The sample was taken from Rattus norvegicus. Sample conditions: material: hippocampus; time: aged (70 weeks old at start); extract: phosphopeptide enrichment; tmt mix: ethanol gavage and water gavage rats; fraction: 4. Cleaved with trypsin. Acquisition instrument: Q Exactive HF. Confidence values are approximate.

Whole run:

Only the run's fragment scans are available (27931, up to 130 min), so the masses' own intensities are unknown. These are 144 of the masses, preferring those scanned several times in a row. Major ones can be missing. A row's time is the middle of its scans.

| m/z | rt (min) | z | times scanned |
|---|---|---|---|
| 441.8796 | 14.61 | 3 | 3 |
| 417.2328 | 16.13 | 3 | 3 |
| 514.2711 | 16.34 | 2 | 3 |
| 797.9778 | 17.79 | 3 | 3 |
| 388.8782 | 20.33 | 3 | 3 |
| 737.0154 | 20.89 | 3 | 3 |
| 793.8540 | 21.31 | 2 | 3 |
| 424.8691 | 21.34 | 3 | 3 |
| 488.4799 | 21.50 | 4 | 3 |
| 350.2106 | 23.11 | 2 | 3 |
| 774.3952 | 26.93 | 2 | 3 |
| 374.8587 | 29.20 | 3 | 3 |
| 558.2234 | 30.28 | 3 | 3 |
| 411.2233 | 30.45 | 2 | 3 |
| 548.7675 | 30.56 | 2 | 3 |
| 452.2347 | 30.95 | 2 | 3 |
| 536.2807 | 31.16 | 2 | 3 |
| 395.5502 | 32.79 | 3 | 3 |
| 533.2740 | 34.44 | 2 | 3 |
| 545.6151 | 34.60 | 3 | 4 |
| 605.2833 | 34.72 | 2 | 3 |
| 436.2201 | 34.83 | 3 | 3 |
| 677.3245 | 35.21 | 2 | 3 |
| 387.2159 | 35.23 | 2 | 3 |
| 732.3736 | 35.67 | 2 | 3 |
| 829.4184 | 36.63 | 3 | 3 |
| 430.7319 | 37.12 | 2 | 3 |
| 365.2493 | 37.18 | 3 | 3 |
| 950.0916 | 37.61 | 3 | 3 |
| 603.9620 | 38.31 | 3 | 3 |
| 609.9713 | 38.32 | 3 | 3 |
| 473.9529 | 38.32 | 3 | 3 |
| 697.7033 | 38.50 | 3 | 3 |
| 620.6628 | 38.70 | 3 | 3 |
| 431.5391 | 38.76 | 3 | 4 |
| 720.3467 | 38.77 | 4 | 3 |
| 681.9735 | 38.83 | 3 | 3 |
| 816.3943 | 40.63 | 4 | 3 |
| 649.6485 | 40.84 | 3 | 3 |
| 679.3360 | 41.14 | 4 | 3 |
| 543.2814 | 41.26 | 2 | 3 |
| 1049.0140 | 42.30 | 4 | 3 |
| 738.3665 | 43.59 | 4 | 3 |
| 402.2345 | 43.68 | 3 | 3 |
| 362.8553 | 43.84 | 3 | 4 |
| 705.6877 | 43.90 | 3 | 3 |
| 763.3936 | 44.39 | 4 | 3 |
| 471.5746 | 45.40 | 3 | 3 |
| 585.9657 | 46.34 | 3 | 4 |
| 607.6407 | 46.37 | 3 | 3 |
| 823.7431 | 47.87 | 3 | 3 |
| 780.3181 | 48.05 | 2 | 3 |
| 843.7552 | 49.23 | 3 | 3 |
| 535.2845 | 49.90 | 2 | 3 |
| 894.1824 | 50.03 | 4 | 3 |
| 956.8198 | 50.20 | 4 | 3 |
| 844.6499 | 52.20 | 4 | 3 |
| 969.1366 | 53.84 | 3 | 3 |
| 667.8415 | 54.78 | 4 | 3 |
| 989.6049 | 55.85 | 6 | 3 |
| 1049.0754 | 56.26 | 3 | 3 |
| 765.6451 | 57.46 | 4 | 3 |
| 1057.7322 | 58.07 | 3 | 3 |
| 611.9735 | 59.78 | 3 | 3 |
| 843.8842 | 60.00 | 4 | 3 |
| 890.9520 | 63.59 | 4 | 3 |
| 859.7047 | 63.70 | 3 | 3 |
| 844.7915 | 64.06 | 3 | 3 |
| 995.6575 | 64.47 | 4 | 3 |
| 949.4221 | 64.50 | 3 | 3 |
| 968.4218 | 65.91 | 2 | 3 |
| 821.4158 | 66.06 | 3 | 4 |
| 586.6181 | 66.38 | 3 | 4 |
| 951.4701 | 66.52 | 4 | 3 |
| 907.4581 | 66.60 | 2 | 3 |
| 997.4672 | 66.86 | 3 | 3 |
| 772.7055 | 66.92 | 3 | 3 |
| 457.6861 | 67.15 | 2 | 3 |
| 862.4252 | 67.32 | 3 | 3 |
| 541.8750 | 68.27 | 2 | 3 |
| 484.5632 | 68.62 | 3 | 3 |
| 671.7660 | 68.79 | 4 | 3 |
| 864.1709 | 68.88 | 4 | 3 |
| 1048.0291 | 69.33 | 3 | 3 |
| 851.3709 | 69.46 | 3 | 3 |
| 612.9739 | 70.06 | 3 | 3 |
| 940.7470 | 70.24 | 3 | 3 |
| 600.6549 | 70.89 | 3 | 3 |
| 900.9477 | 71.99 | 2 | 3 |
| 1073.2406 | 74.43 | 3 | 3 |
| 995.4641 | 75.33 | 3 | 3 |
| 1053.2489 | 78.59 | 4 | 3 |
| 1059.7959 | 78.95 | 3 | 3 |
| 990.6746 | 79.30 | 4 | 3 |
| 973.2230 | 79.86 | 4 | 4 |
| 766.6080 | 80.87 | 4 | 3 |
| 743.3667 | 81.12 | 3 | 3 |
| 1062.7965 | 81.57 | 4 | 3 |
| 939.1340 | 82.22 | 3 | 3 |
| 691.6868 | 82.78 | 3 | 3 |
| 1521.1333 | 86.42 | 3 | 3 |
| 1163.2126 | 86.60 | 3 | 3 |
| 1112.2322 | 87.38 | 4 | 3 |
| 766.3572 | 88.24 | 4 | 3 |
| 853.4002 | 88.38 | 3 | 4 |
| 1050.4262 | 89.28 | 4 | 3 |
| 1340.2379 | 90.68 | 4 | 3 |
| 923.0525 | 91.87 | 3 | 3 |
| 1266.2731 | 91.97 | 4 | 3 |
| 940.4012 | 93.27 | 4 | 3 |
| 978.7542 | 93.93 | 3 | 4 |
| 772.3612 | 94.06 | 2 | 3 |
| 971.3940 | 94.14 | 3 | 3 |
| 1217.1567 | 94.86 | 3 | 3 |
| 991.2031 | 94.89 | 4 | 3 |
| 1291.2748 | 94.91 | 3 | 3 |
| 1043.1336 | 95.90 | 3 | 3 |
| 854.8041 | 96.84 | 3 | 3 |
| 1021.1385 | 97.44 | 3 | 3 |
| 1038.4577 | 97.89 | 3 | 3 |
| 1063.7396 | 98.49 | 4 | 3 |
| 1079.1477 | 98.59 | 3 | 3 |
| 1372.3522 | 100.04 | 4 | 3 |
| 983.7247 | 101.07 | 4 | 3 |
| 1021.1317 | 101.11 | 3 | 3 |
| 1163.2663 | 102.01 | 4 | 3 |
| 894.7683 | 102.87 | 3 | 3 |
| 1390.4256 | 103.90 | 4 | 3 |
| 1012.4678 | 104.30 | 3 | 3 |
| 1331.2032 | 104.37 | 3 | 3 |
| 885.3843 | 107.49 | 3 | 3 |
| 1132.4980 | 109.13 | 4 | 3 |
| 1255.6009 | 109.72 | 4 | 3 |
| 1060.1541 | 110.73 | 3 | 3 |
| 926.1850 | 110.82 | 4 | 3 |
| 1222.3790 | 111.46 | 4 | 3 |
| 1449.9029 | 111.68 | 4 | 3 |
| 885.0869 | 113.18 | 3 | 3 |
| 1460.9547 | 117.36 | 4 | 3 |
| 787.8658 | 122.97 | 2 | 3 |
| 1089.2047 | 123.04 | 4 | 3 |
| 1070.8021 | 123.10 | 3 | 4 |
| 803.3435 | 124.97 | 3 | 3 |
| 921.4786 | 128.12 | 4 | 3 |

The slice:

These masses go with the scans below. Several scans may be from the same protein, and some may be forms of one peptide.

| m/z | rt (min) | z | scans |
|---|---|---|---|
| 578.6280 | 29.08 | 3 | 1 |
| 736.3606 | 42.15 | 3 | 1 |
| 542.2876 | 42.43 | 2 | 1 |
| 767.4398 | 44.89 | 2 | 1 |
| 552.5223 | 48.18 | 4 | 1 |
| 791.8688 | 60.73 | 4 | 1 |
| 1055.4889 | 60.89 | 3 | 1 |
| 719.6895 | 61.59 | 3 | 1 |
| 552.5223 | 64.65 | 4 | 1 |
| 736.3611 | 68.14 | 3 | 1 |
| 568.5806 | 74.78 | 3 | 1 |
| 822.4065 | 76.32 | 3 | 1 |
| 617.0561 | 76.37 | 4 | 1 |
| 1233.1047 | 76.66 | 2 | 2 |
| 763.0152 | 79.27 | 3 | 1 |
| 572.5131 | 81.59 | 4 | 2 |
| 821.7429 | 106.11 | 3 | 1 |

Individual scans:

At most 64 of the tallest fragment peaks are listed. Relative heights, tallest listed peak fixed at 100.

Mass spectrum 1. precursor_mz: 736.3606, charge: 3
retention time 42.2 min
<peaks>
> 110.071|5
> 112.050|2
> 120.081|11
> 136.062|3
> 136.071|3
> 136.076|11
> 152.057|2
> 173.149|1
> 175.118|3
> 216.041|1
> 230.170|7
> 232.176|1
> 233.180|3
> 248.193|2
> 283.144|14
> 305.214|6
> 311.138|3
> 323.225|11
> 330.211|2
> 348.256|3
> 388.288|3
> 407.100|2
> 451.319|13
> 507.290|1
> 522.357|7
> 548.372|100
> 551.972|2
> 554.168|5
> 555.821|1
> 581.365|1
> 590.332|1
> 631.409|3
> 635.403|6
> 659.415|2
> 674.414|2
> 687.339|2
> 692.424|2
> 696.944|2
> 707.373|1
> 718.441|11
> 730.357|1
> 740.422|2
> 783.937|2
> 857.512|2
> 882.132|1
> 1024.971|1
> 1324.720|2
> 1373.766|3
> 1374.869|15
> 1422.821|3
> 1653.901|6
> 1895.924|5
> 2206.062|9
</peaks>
Peak identities: 451.32 (y1 +K[+304.2071]) | 522.36 (y2 +A) | 659.42 (y3 +H) | 330.21 (y3²⁺) | 857.51 (y5 +PT) | 507.29 (y7-H3PO4²⁺) | 730.36 (precursor-H2O³⁺) | 110.07 (Imm-H) | 120.08 (Imm-F) | 136.08 (Imm-Y) | 305.21 (whole tag)
Match: [+304.2071]-FYYSSGSSS[+79.9663]PTHAK[+304.2071]
ID confidence: about even, 60%
Runners-up: [+304.2071]-FYYSSGSS[+79.9663]SPTHAK[+304.2071] (less likely, 15%)
These differ only in where the modification sits.

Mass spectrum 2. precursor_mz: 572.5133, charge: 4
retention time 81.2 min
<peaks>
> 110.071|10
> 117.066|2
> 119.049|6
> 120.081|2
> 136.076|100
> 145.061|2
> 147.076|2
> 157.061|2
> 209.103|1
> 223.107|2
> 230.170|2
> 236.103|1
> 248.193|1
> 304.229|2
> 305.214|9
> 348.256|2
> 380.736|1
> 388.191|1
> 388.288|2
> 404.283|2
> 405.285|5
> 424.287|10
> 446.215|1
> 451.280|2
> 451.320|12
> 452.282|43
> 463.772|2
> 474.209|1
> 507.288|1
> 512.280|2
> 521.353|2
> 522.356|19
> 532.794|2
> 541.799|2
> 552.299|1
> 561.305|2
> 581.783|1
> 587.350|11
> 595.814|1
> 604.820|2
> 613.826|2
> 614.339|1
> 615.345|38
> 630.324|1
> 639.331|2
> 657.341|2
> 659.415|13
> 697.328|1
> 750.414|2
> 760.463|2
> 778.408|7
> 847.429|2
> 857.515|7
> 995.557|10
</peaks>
Peak identities: 451.32 (y1 +K[+304.2071]) | 522.36 (y2 +A) | 659.42 (y3 +H) | 760.46 (y4 +T) | 380.74 (y4²⁺) | 857.52 (y5 +P) | 452.28 (b1 +[+304.2071]-F) | 615.35 (b2 +Y) | 778.41 (b3 +Y) | 463.77 (y6-H3PO4²⁺) | 507.29 (y7-H3PO4²⁺) | 847.43 (b4-H3PO4) | 424.29 (a1) | 587.35 (a2) | 750.41 (a3) | 117.07 (internal SG-CO) | 145.06 (internal SG) | 209.10 (internal HA) | 110.07 (Imm-H) | 120.08 (Imm-F) | 136.08 (Imm-Y) | 305.21 (whole tag)
Match: [+304.2071]-FYYS[+79.9663]SGSSS[+79.9663]PTHAK[+304.2071]
ID confidence: about even, 40%
Runners-up: [+304.2071]-FYYSS[+79.9663]GSSS[+79.9663]PTHAK[+304.2071] (less likely, 30%); [+304.2071]-FYYSSGS[+79.9663]SS[+79.9663]PTHAK[+304.2071] (less likely, 25%)
These differ only in where the modification sits.

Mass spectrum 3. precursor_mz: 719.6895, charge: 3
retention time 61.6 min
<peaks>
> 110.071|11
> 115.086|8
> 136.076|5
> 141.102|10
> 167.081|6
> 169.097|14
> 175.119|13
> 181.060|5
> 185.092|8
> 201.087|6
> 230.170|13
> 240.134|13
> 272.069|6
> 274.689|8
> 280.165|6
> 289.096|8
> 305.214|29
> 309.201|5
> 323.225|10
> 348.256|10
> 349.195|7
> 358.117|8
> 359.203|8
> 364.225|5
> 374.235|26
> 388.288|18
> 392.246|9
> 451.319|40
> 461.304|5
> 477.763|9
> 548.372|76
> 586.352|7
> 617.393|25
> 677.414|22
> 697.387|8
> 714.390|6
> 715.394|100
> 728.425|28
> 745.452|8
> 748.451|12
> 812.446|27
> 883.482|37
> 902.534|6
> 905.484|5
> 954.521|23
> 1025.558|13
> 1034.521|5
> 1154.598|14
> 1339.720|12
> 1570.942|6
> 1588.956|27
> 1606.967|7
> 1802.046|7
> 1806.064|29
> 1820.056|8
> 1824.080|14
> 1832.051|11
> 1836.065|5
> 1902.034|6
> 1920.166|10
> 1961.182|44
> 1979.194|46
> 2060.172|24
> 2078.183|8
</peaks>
Peak identities: none made
Match: no peptide assigned

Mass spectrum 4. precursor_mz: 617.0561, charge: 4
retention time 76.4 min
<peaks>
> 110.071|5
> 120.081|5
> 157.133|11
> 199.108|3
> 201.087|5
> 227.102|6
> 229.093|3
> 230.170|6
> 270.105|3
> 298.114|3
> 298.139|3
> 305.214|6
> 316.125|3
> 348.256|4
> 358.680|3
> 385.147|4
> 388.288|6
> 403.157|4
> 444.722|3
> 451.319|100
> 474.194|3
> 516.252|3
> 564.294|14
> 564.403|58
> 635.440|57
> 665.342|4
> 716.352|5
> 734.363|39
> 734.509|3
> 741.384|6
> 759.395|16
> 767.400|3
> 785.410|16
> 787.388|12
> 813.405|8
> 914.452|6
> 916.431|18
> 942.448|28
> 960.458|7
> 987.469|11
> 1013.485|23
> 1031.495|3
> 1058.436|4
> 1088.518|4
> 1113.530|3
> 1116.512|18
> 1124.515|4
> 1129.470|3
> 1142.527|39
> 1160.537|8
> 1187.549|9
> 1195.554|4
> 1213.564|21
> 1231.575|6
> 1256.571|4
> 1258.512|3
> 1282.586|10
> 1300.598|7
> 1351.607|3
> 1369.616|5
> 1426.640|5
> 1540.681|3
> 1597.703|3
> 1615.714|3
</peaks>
Peak identities: 451.32 (y1 +K[+304.2071]) | 564.40 (y2 +L) | 635.44 (y3 +A) | 734.51 (y4 +V) | 564.29 (b3 +[+304.2071]-GSD) | 665.34 (b4 +T) | 1058.44 (b7 +S[+79.9663]PE) | 1129.47 (b8 +A) | 1258.51 (b9 +E) | 942.45 (y17-H2O²⁺) | 734.36 (b5-H3PO4) | 960.46 (b7-H3PO4) | 1031.50 (b8-H3PO4) | 1160.54 (b9-H3PO4) | 1231.58 (b10-H3PO4) | 199.11 (internal PE-CO) | 201.09 (internal EA) | 227.10 (internal PE) | 229.09 (internal GGGG) | 298.14 (internal PEA) | 305.21 (whole tag)
Match: [+304.2071]-GSDTS[+79.9663]PEAEASSGGGGVALK[+304.2071]
ID confidence: almost certain, 99%

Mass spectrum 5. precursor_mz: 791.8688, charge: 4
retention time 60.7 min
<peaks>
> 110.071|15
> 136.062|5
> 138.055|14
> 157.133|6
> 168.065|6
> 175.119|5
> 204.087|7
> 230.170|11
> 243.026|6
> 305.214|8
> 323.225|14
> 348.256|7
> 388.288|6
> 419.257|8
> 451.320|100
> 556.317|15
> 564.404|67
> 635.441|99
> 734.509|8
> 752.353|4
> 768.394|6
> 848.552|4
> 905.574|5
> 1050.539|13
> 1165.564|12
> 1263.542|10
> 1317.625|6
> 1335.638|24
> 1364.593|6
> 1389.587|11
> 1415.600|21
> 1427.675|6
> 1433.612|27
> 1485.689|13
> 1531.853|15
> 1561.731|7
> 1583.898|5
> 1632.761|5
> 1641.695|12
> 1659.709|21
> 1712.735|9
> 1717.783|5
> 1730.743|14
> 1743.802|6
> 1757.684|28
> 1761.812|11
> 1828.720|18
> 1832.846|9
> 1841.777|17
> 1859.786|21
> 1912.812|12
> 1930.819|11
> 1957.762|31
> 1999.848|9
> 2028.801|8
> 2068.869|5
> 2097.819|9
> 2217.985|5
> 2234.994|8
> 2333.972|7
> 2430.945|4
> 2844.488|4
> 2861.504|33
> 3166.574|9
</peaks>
Compared with scan 4, the neutral mass is about 699.25 Da heavier. Shared peaks include scan 4's y1, y2, y3 and y4. Moved by the same mass: scan 4's b3 to 1263.54 (b8 here), b4 to 1364.59 (b9 here), b7 to 1757.68 (b12 here), b8 to 1828.72 (b13 here), b9 to 1957.76 (b14 here).
Peak identities: 451.32 (y1 +K[+304.2071]) | 564.40 (y2 +L) | 635.44 (y3 +A) | 734.51 (y4 +V) | 848.55 (y6 +GG) | 905.57 (y7 +G) | 419.26 (b1 +[+304.2071]-N) | 556.32 (b2 +H) | 768.39 (b4 +PD) | 1263.54 (b8) | 1364.59 (b9 +T) | 1757.68 (b12 +S[+79.9663]PE) | 1828.72 (b13 +A) | 1957.76 (b14 +E) | 2028.80 (b15 +A) | 2430.95 (b21) | 1050.54 (b7-H3PO4) | 1165.56 (b8-H3PO4) | 1433.61 (b10-H3PO4) | 1659.71 (b12-H3PO4) | 1730.74 (b13-H3PO4) | 1859.79 (b14-H3PO4) | 1930.82 (b15-H3PO4) | 2097.82 (b16-H2O) | 110.07 (Imm-H) | 305.21 (whole tag)
Match: [+304.2071]-NHPDRGS[+79.9663]DTS[+79.9663]PEAEASSGGGGVALK[+304.2071]
ID confidence: highly likely, 95%

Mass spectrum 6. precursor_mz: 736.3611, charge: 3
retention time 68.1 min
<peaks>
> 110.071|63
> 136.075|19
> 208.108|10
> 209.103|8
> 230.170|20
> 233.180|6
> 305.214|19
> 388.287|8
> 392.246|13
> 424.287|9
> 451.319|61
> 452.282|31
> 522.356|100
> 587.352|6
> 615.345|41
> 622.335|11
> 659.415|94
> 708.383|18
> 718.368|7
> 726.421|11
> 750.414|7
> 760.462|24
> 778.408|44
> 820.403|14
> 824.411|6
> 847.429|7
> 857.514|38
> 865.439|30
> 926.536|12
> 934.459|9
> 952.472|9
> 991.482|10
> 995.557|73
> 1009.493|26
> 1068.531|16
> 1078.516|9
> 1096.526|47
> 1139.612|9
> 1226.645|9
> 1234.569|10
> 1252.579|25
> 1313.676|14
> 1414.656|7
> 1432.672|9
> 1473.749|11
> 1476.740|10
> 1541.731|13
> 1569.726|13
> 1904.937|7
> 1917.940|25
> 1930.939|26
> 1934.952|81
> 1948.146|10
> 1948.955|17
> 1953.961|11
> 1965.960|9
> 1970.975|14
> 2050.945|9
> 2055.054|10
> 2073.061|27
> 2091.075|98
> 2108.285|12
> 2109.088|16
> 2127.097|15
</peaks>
Peak identities: 451.32 (y1 +K[+304.2071]) | 522.36 (y2 +A) | 659.42 (y3 +H) | 760.46 (y4 +T) | 857.51 (y5 +P) | 452.28 (b1 +[+304.2071]-F) | 615.35 (b2 +Y) | 778.41 (b3 +Y) | 865.44 (b4 +S) | 952.47 (b5 +S) | 1009.49 (b6 +G) | 1096.53 (b7 +S) | 926.54 (y6-H3PO4) | 847.43 (b4-H2O) | 934.46 (b5-H2O) | 991.48 (b6-H2O) | 1078.52 (b7-H2O) | 1252.58 (b9-H3PO4) | 424.29 (a1) | 587.35 (a2) | 750.41 (a3) | 1068.53 (a7) | 209.10 (internal HA) | 110.07 (Imm-H) | 136.08 (Imm-Y) | 305.21 (whole tag)
Match: [+304.2071]-FYYSSGSSS[+79.9663]PTHAK[+304.2071]
ID confidence: highly likely, 95%

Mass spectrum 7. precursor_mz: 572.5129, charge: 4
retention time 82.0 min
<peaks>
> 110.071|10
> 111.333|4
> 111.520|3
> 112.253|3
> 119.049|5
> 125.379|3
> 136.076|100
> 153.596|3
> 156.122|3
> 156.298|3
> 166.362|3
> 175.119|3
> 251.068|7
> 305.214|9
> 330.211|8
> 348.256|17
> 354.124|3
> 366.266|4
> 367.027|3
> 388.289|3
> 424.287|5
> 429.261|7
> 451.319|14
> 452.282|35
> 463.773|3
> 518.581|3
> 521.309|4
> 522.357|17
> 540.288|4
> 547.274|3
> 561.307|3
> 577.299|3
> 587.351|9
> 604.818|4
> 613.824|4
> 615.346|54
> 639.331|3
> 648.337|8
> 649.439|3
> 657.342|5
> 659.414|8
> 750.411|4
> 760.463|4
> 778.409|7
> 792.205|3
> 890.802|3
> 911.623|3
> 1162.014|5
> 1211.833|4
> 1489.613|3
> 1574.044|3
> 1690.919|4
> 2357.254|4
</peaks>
Compared with scan 6, this peptide measures about 79.96 Da heavier. Shared peaks include that scan's b1, b2, b3, y1, y2, y3 and y4.
Peak identities: 451.32 (y1 +K[+304.2071]) | 522.36 (y2 +A) | 659.41 (y3 +H) | 330.21 (y3²⁺) | 760.46 (y4 +T) | 429.26 (y5²⁺ +P) | 452.28 (b1 +[+304.2071]-F) | 615.35 (b2 +Y) | 778.41 (b3 +Y) | 463.77 (y6-H3PO4²⁺) | 547.27 (y7-H3PO4²⁺) | 424.29 (a1) | 587.35 (a2) | 750.41 (a3) | 110.07 (Imm-H) | 136.08 (Imm-Y) | 305.21 (whole tag)
Match: [+304.2071]-FYYSSGSS[+79.9663]S[+79.9663]PTHAK[+304.2071]
ID confidence: more likely than not, 80%
Runners-up: [+304.2071]-FYYSS[+79.9663]GSSS[+79.9663]PTHAK[+304.2071] (less likely, 5%); [+304.2071]-FYYS[+79.9663]SGSSS[+79.9663]PTHAK[+304.2071] (less likely, 5%); [+304.2071]-FYYSSGS[+79.9663]SS[+79.9663]PTHAK[+304.2071] (less likely, 5%)
These differ only in where the modification sits.

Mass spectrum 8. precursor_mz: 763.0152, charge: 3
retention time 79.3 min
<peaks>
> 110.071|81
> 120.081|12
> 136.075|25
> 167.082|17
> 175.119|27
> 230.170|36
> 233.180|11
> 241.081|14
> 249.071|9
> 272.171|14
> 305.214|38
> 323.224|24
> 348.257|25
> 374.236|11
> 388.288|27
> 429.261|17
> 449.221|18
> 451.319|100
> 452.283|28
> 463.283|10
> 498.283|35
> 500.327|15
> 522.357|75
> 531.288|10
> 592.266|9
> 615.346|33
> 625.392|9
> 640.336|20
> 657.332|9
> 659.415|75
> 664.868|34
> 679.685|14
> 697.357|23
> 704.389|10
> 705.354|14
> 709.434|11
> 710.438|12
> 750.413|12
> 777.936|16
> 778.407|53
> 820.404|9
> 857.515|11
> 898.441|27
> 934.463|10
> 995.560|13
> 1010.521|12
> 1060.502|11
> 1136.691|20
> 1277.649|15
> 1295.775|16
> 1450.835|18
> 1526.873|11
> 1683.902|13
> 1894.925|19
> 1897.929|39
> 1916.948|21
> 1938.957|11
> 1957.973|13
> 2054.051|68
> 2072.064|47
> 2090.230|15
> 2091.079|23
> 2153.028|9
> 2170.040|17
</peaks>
Peak identities: 451.32 (y1 +K[+304.2071]) | 522.36 (y2 +A) | 659.42 (y3 +H) | 857.52 (y5 +PT) | 429.26 (y5²⁺) | 452.28 (b1 +[+304.2071]-F) | 615.35 (b2 +Y) | 778.41 (b3 +Y) | 934.46 (b5-H3PO4) | 750.41 (a3) | 110.07 (Imm-H) | 120.08 (Imm-F) | 136.08 (Imm-Y) | 305.21 (whole tag)
Match: [+304.2071]-FYYSS[+79.9663]GSSS[+79.9663]PTHAK[+304.2071]
ID confidence: less likely, 20%
Runners-up: [+304.2071]-FYYSSGS[+79.9663]SS[+79.9663]PTHAK[+304.2071] (less likely, 15%); [+304.2071]-FYYSSGSS[+79.9663]S[+79.9663]PTHAK[+304.2071] (less likely, 15%); [+304.2071]-FYYS[+79.9663]SGSSS[+79.9663]PTHAK[+304.2071] (less likely, 10%)
These differ only in where the modification sits.

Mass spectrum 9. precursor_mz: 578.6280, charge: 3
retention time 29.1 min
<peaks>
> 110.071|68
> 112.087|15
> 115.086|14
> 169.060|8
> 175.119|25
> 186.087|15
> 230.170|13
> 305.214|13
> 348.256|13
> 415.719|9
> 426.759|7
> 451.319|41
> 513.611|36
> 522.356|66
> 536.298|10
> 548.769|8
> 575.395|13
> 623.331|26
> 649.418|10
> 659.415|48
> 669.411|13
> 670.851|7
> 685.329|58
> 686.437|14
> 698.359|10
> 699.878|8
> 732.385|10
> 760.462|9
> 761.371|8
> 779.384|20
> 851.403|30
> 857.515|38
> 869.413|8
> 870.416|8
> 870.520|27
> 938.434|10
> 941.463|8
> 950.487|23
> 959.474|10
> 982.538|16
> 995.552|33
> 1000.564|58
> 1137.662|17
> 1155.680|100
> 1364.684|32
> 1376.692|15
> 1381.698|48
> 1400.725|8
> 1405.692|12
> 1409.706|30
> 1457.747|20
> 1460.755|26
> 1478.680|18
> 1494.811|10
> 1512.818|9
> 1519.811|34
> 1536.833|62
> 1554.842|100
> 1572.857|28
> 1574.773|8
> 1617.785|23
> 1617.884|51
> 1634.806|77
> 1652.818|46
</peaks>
Against scan 6, this peptide measures about 473.20 Da lighter. Shared peaks include that scan's y1, y2, y3, y4 and y5. Moved by the same mass: scan 6's b6 to 536.30 (b3 here), b7 to 623.33 (b4 here).
Peak identities: 451.32 (y1 +K[+304.2071]) | 522.36 (y2 +A) | 659.42 (y3 +H) | 760.46 (y4 +T) | 857.52 (y5 +P) | 536.30 (b3 +[+304.2071]-SSG) | 623.33 (b4 +S) | 779.38 (b6-H3PO4) | 110.07 (Imm-H) | 305.21 (whole tag)
Match: [+304.2071]-SSGSSS[+79.9663]PTHAK[+304.2071]
ID confidence: more likely than not, 70%
Runners-up: [+304.2071]-SSGSS[+79.9663]SPTHAK[+304.2071] (less likely, 25%)
These differ only in where the modification sits.

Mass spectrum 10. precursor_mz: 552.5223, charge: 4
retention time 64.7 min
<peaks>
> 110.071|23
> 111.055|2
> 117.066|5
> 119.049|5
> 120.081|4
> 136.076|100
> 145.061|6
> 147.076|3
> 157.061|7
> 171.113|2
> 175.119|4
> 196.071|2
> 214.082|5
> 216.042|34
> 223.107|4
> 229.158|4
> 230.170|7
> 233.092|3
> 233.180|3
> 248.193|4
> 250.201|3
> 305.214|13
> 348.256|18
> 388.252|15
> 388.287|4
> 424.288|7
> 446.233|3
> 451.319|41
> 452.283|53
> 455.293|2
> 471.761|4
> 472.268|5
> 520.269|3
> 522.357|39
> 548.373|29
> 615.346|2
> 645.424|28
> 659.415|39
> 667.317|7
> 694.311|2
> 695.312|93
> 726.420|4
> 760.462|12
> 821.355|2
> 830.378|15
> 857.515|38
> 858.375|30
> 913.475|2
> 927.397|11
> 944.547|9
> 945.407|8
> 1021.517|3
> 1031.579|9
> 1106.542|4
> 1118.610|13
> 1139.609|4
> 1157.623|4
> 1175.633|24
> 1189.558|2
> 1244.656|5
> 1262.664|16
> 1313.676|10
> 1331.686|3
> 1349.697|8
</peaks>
Same neutral mass as scan 6, at another charge, but 3 min earlier. A modification may sit on another residue here, which would move the fragments between the two sites. Shared peaks include scan 6's b1, y1, y2, y3, y4 and y5.
Peak identities: 451.32 (y1 +K[+304.2071]) | 522.36 (y2 +A) | 659.42 (y3 +H) | 760.46 (y4 +T) | 857.52 (y5 +P) | 944.55 (y6 +S) | 1031.58 (y7 +S) | 1118.61 (y8 +S) | 1175.63 (y9 +G) | 1262.66 (y10 +S) | 1349.70 (y11 +S) | 452.28 (b1 +[+304.2071]-F) | 695.31 (b2 +Y[+79.9663]) | 858.38 (b3 +Y) | 945.41 (b4 +S) | 1157.62 (y9-H2O) | 1244.66 (y10-H2O) | 1331.69 (y11-H2O) | 927.40 (b4-H2O) | 424.29 (a1) | 667.32 (a2) | 830.38 (a3) | 117.07 (internal SG-CO) | 145.06 (internal SG) | 110.07 (Imm-H) | 120.08 (Imm-F) | 136.08 (Imm-Y) | 216.04 (Imm-Y(ph)) | 305.21 (whole tag)
Match: [+304.2071]-FY[+79.9663]YSSGSSSPTHAK[+304.2071]
ID confidence: highly likely, 90%
Runners-up: [+304.2071]-FYY[+79.9663]SSGSSSPTHAK[+304.2071] (less likely, 5%)
These differ only in where the modification sits.

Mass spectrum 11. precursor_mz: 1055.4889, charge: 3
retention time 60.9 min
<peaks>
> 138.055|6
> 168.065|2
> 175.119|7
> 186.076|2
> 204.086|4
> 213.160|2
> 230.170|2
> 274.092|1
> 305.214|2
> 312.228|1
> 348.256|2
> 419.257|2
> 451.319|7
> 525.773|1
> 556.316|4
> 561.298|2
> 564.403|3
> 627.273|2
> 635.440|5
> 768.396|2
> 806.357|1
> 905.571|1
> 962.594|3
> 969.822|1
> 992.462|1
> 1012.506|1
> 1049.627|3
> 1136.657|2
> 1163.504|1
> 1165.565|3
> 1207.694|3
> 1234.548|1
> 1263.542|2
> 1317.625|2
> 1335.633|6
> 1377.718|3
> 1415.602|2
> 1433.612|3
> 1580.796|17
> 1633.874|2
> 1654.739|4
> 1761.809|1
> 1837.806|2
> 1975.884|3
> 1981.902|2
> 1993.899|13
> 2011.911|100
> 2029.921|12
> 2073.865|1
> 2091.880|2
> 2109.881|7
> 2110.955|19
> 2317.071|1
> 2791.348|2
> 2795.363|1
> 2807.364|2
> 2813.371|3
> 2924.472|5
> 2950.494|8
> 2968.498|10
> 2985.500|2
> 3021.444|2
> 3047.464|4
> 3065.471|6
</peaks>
Same neutral mass as scan 5, in a different charge state and at about the same time. The peaks in common include scan 5's b1, b2, b4, b8, y1, y2, y3 and y7.
Peak identities: 451.32 (y1 +K[+304.2071]) | 564.40 (y2 +L) | 635.44 (y3 +A) | 905.57 (y7) | 962.59 (y8 +G) | 1049.63 (y9 +S) | 1136.66 (y10 +S) | 1207.69 (y11 +A) | 1633.87 (y15) | 419.26 (b1 +[+304.2071]-N) | 556.32 (b2 +H) | 768.40 (b4 +PD) | 1263.54 (b8) | 525.77 (b7-H3PO4²⁺) | 1165.57 (b8-H3PO4) | 1433.61 (b10-H3PO4) | 305.21 (whole tag)
Match: [+304.2071]-NHPDRGS[+79.9663]DTS[+79.9663]PEAEASSGGGGVALK[+304.2071]
ID confidence: more likely than not, 80%
Runners-up: [+304.2071]-NHPDRGS[+79.9663]DT[+79.9663]SPEAEASSGGGGVALK[+304.2071] (less likely, 10%)
These differ only in where the modification sits.

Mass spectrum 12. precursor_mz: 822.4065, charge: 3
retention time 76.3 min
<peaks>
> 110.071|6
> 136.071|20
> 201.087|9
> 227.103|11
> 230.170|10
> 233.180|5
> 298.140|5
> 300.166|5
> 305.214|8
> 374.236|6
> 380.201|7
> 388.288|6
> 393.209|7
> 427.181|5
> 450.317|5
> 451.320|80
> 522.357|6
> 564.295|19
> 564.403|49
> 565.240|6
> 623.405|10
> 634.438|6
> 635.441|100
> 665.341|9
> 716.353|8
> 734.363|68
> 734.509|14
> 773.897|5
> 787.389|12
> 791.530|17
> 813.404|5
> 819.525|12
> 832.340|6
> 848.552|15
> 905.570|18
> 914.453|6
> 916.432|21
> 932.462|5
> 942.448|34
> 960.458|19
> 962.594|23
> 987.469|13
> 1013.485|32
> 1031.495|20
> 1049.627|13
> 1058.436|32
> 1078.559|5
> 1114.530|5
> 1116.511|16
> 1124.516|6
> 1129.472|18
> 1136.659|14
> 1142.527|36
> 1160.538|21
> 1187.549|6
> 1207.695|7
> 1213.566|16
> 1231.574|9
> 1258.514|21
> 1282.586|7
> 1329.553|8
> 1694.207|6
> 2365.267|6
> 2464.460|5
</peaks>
Same neutral mass as scan 4, in a different charge state and at about the same time. The peaks in common include that scan's b4, b7, b8, b9, y1, y2, y3 and y4.
Peak identities: 451.32 (y1 +K[+304.2071]) | 564.40 (y2 +L) | 635.44 (y3 +A) | 734.51 (y4 +V) | 791.53 (y5 +G) | 848.55 (y6 +G) | 905.57 (y7 +G) | 962.59 (y8 +G) | 1049.63 (y9 +S) | 1136.66 (y10 +S) | 1207.70 (y11 +A) | 564.30 (b3 +[+304.2071]-GSD) | 665.34 (b4 +T) | 832.34 (b5 +S[+79.9663]) | 1058.44 (b7 +PE) | 1129.47 (b8 +A) | 1258.51 (b9 +E) | 1329.55 (b10 +A) | 942.45 (y17-H2O²⁺) | 734.36 (b5-H3PO4) | 960.46 (b7-H3PO4) | 1031.50 (b8-H3PO4) | 1160.54 (b9-H3PO4) | 1231.57 (b10-H3PO4) | 201.09 (internal EA) | 227.10 (internal PE) | 298.14 (internal PEA) | 427.18 (internal PEAE) | 305.21 (whole tag)
Match: [+304.2071]-GSDTS[+79.9663]PEAEASSGGGGVALK[+304.2071]
ID confidence: almost certain, 98%

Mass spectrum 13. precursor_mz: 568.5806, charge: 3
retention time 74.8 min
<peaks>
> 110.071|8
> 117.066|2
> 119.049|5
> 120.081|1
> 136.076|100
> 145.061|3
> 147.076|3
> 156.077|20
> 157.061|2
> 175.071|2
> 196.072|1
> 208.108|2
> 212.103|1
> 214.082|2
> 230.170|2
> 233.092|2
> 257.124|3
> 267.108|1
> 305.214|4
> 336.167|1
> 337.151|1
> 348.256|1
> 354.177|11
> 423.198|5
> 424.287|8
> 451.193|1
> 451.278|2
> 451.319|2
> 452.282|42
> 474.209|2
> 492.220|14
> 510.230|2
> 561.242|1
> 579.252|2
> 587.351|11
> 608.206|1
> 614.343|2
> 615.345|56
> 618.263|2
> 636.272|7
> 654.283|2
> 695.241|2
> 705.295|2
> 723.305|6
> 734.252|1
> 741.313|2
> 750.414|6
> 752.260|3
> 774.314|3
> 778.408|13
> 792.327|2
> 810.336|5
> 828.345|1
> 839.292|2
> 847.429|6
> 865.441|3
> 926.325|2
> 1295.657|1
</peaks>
Relative to scan 10, this peptide measures about 503.34 Da lighter. Shared peaks include scan 10's b1. Shifted by that mass: that scan's y3 to 156.08 (y1 here), y4 to 257.12 (y2 here), y5 to 354.18 (y3 here).
Peak identities: 156.08 (y1 +H) | 257.12 (y2 +T) | 354.18 (y3 +P) | 608.21 (y5 +SS[+79.9663]) | 695.24 (y6 +S) | 752.26 (y7 +G) | 839.29 (y8 +S) | 926.33 (y9 +S) | 452.28 (b1 +[+304.2071]-F) | 615.35 (b2 +Y) | 778.41 (b3 +Y) | 865.44 (b4 +S) | 336.17 (y3-H2O) | 423.20 (y4-H3PO4) | 212.10 (y4-H3PO4²⁺) | 510.23 (y5-H3PO4) | 654.28 (y7-H3PO4) | 734.25 (y7-H2O) | 741.31 (y8-H3PO4) | 828.35 (y9-H3PO4) | 847.43 (b4-H2O) | 424.29 (a1) | 587.35 (a2) | 750.41 (a3) | 117.07 (internal SG-CO) | 145.06 (internal SG) | 147.08 (internal SS-CO) | 157.06 (internal SS-H2O) | 175.07 (internal SS) | 110.07 (Imm-H) | 120.08 (Imm-F) | 136.08 (Imm-Y) | 305.21 (whole tag)
Match: [+304.2071]-FYYSSGSSS[+79.9663]PTH
ID confidence: highly likely, 95%

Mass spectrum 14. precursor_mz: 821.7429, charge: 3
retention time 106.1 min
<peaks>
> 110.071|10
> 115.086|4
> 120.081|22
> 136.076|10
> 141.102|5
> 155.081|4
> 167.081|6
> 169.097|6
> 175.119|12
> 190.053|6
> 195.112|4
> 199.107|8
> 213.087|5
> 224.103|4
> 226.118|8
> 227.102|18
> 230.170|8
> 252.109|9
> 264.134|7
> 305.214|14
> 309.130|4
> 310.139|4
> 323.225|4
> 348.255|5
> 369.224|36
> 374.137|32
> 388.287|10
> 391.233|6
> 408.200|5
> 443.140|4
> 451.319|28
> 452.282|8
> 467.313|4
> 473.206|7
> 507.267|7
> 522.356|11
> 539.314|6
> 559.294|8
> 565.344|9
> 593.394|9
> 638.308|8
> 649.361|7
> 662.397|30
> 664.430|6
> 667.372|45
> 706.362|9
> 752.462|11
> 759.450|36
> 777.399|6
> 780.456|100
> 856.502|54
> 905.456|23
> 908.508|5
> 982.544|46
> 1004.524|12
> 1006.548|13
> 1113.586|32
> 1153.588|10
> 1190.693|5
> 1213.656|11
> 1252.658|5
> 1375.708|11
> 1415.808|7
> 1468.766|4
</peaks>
Peak identities: 175.12 (y1 +R) | 369.22 (y3 +PP) | 565.34 (y5 +PV) | 662.40 (y6 +P) | 759.45 (y7 +P) | 856.50 (y8 +P) | 452.28 (b1 +[+304.2071]-F) | 539.31 (b2 +S) | 667.37 (b3 +Q) | 780.46 (b4 +L) | 1006.55 (b6 +PE) | 1153.59 (b7 +M[+15.9949]) | 1252.66 (b8 +V) | 982.54 (y10-H3PO4) | 1113.59 (y11-H3PO4) | 649.36 (b3-H2O) | 752.46 (a4) | 195.11 (internal PP) | 199.11 (internal PE-CO) | 227.10 (internal PE) | 374.14 (internal PEM[+15.9949]) | 391.23 (internal PPPV) | 473.21 (internal PEM[+15.9949]V) | 120.08 (Imm-F) | 305.21 (whole tag)
Match: [+304.2071]-FSQLPEM[+15.9949]VMGS[+79.9663]PPPPVPPR
ID confidence: almost certain, 99%

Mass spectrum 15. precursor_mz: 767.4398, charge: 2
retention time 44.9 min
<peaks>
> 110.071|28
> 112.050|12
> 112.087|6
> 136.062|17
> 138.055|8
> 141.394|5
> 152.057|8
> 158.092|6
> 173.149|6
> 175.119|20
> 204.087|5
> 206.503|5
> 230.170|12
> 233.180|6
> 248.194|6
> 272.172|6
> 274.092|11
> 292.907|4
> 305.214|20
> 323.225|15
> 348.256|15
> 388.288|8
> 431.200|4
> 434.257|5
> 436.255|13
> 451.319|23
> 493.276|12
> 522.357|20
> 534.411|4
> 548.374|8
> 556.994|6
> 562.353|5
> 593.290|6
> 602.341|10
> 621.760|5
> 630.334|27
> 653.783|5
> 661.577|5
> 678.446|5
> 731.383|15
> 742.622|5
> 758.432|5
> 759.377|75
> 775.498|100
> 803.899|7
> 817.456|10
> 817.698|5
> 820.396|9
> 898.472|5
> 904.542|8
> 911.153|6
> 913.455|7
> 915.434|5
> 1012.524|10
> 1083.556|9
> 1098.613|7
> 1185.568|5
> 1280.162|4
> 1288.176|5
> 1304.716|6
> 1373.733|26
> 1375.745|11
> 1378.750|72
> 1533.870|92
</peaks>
Peak identities: 451.32 (y1 +K[+304.2071]) | 522.36 (y2 +A) | 678.45 (y4 +GV) | 775.50 (y5 +P) | 904.54 (y6 +E) | 1098.61 (y8 +GH) | 436.26 (b1 +[+304.2071]-M) | 493.28 (b2 +G) | 630.33 (b3 +H) | 759.38 (b4 +E) | 913.46 (b6 +PG) | 1012.52 (b7 +V) | 1083.56 (b8 +A) | 602.34 (a3) | 731.38 (a4) | 758.43 (precursor-H2O²⁺) | 1533.87 (precursor) | 110.07 (Imm-H) | 305.21 (whole tag)
Match: [+304.2071]-MGHEPGVAK[+304.2071]
ID confidence: almost certain, 99%

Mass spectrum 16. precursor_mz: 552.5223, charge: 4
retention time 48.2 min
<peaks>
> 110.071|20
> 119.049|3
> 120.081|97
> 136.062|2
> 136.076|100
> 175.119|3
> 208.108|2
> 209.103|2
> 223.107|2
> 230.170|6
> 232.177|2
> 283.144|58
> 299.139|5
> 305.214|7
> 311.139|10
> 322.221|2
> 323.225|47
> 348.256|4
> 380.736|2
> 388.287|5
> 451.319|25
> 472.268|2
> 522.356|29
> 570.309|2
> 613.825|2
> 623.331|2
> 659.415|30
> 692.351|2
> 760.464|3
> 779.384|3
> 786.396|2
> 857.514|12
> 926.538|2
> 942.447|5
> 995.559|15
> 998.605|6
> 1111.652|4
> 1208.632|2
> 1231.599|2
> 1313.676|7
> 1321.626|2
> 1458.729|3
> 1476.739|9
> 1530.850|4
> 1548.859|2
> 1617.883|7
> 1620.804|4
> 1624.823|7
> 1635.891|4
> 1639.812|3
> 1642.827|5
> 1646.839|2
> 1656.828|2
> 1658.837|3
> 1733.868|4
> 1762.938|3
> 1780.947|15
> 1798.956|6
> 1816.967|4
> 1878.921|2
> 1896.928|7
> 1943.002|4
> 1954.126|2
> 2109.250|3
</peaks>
Peak identities: 451.32 (y1 +K[+304.2071]) | 522.36 (y2 +A) | 659.42 (y3 +H) | 760.46 (y4 +T) | 380.74 (y4²⁺) | 857.51 (y5 +P) | 926.54 (y6-H3PO4) | 209.10 (internal HA) | 110.07 (Imm-H) | 120.08 (Imm-F) | 136.08 (Imm-Y) | 305.21 (whole tag)
Match: [+304.2071]-FYYSSGSSS[+79.9663]PTHAK[+304.2071]
ID confidence: less likely, 30%
Runners-up: [+304.2071]-FY[+79.9663]YSSGSSSPTHAK[+304.2071] (less likely, 20%); [+304.2071]-FYY[+79.9663]SSGSSSPTHAK[+304.2071] (less likely, 10%); [+304.2071]-FYYS[+79.9663]SGSSSPTHAK[+304.2071] (less likely, 5%)
These differ only in where the modification sits.

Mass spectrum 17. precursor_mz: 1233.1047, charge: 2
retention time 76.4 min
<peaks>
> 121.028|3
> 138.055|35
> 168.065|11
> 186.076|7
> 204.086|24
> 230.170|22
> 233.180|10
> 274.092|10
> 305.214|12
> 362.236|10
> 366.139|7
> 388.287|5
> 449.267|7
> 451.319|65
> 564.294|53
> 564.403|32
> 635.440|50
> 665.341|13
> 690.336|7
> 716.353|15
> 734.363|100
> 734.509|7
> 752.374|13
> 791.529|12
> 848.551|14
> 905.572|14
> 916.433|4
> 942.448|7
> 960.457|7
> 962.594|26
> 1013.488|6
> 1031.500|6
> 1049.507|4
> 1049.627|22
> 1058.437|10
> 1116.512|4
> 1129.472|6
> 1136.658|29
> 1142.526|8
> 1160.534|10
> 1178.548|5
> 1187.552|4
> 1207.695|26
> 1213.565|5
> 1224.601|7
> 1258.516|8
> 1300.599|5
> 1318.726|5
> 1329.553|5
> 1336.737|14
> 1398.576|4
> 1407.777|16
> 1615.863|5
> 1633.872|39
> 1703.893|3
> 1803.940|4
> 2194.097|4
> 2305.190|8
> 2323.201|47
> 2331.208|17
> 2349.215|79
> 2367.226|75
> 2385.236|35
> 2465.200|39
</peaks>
Same neutral mass as scan 4, at another charge and at about the same time. Shared peaks include scan 4's b4, b7, b8, b9, y1, y2, y3 and y4.
Peak identities: 451.32 (y1 +K[+304.2071]) | 564.40 (y2 +L) | 635.44 (y3 +A) | 734.51 (y4 +V) | 791.53 (y5 +G) | 848.55 (y6 +G) | 905.57 (y7 +G) | 962.59 (y8 +G) | 1049.63 (y9 +S) | 1136.66 (y10 +S) | 1207.70 (y11 +A) | 1336.74 (y12 +E) | 1407.78 (y13 +A) | 1633.87 (y15 +PE) | 362.24 (b1 +[+304.2071]-G) | 449.27 (b2 +S) | 564.29 (b3 +D) | 665.34 (b4 +T) | 1058.44 (b7 +S[+79.9663]PE) | 1129.47 (b8 +A) | 1258.52 (b9 +E) | 1329.55 (b10 +A) | 1318.73 (y12-H2O) | 1615.86 (y15-H2O) | 1803.94 (y17-H3PO4) | 942.45 (y17-H2O²⁺) | 734.36 (b5-H3PO4) | 960.46 (b7-H3PO4) | 1031.50 (b8-H3PO4) | 1160.53 (b9-H3PO4) | 1398.58 (b11-H2O) | 1224.60 (precursor-NH3²⁺) | 2465.20 (precursor) | 305.21 (whole tag)
Match: [+304.2071]-GSDTS[+79.9663]PEAEASSGGGGVALK[+304.2071]
ID confidence: almost certain, 99%

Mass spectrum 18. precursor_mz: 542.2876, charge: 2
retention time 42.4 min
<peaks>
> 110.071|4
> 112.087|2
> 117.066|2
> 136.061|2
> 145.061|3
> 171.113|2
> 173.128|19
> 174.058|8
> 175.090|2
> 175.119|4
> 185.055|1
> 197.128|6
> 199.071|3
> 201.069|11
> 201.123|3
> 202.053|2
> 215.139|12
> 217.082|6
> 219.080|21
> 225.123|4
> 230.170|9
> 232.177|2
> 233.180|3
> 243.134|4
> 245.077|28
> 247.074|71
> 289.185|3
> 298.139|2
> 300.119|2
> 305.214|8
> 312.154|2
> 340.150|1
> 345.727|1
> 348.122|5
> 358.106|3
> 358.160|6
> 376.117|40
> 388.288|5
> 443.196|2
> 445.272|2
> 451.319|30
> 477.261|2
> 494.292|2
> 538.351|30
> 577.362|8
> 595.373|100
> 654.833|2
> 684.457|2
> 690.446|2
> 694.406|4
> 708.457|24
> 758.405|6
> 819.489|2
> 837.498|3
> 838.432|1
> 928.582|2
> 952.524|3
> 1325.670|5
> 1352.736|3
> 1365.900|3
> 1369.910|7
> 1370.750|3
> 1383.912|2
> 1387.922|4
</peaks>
Peak identities: 451.32 (y1 +K[+304.2071]) | 538.35 (y2 +S) | 595.37 (y3 +G) | 708.46 (y4 +L) | 837.50 (y5 +E) | 952.52 (y6 +D) | 247.07 (b2 +MD) | 376.12 (b3 +E) | 577.36 (y3-H2O) | 690.45 (y4-H2O) | 345.73 (y4-H2O²⁺) | 819.49 (y5-H2O) | 358.11 (b3-H2O) | 219.08 (a2) | 348.12 (a3) | 117.07 (internal GS-CO) | 145.06 (internal GS) | 171.11 (internal LG) | 215.14 (internal EL-CO) | 217.08 (internal DE-CO) | 225.12 (internal EL-H2O) | 243.13 (internal EL) | 245.08 (internal DE) | 340.15 (internal DEL-H2O) | 358.16 (internal DEL) | 305.21 (whole tag)
Match: MDELGSK[+304.2071]
ID confidence: almost certain, 99%

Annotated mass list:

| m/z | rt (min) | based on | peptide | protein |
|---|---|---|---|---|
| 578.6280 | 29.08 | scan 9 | [+304.2071]-SSGSSS[+79.9663]PTHAK[+304.2071] (site uncertain) | Cldn11 |
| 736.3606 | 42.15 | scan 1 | [+304.2071]-FYYSSGSSS[+79.9663]PTHAK[+304.2071] (uncertain) | Cldn11, if the peptide is right |
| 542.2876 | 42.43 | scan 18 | MDELGSK[+304.2071] | Cldn11 |
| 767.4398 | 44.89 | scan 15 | [+304.2071]-MGHEPGVAK[+304.2071] | Cldn11 |
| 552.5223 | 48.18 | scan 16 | [+304.2071]-FYYSSGSSS[+79.9663]PTHAK[+304.2071] (only a guess) | Cldn11, if the peptide is right |
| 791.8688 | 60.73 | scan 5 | [+304.2071]-NHPDRGS[+79.9663]DTS[+79.9663]PEAEASSGGGGVALK[+304.2071] | Slc7a8 |
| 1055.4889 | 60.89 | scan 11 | [+304.2071]-NHPDRGS[+79.9663]DTS[+79.9663]PEAEASSGGGGVALK[+304.2071] (site uncertain) | Slc7a8 |
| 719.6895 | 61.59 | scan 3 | unassigned | - |
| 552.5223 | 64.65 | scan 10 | [+304.2071]-FY[+79.9663]YSSGSSSPTHAK[+304.2071] (site uncertain) | Cldn11 |
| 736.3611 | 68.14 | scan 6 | [+304.2071]-FYYSSGSSS[+79.9663]PTHAK[+304.2071] | Cldn11 |
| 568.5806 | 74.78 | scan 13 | [+304.2071]-FYYSSGSSS[+79.9663]PTH | Cldn11 |
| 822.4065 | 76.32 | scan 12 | [+304.2071]-GSDTS[+79.9663]PEAEASSGGGGVALK[+304.2071] | Slc7a8 |
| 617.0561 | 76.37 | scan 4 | [+304.2071]-GSDTS[+79.9663]PEAEASSGGGGVALK[+304.2071] | Slc7a8 |
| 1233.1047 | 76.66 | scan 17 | [+304.2071]-GSDTS[+79.9663]PEAEASSGGGGVALK[+304.2071] | Slc7a8 |
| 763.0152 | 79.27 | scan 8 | [+304.2071]-FYYSS[+79.9663]GSSS[+79.9663]PTHAK[+304.2071] (only a guess) | Cldn11, if the peptide is right |
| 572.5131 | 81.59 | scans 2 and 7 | [+304.2071]-FYYSSGSS[+79.9663]S[+79.9663]PTHAK[+304.2071] (site uncertain) | Cldn11 |
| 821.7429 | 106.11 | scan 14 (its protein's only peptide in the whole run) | [+304.2071]-FSQLPEM[+15.9949]VMGS[+79.9663]PPPPVPPR | RIKEN cDNA D430041D05 gene like (A0A8I6GJS5) (rests on one peptide) |

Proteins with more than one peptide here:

- Scans 2, 6, 7, 9, 10, 13, 15 and 18: 5 peptides of Claudin-11 (Cldn11, Q99P82). These scans cover residues 44-50, 108-116 and 190-203 of its 207 residues. Scans 1, 8 and 16 may belong here too.
- Scans 4, 5, 11, 12 and 17: 2 peptides of Large neutral amino acids transporter small subunit 2 (Slc7a8, Q9WVR6). These scans cover residues 14-38 of its 533 residues.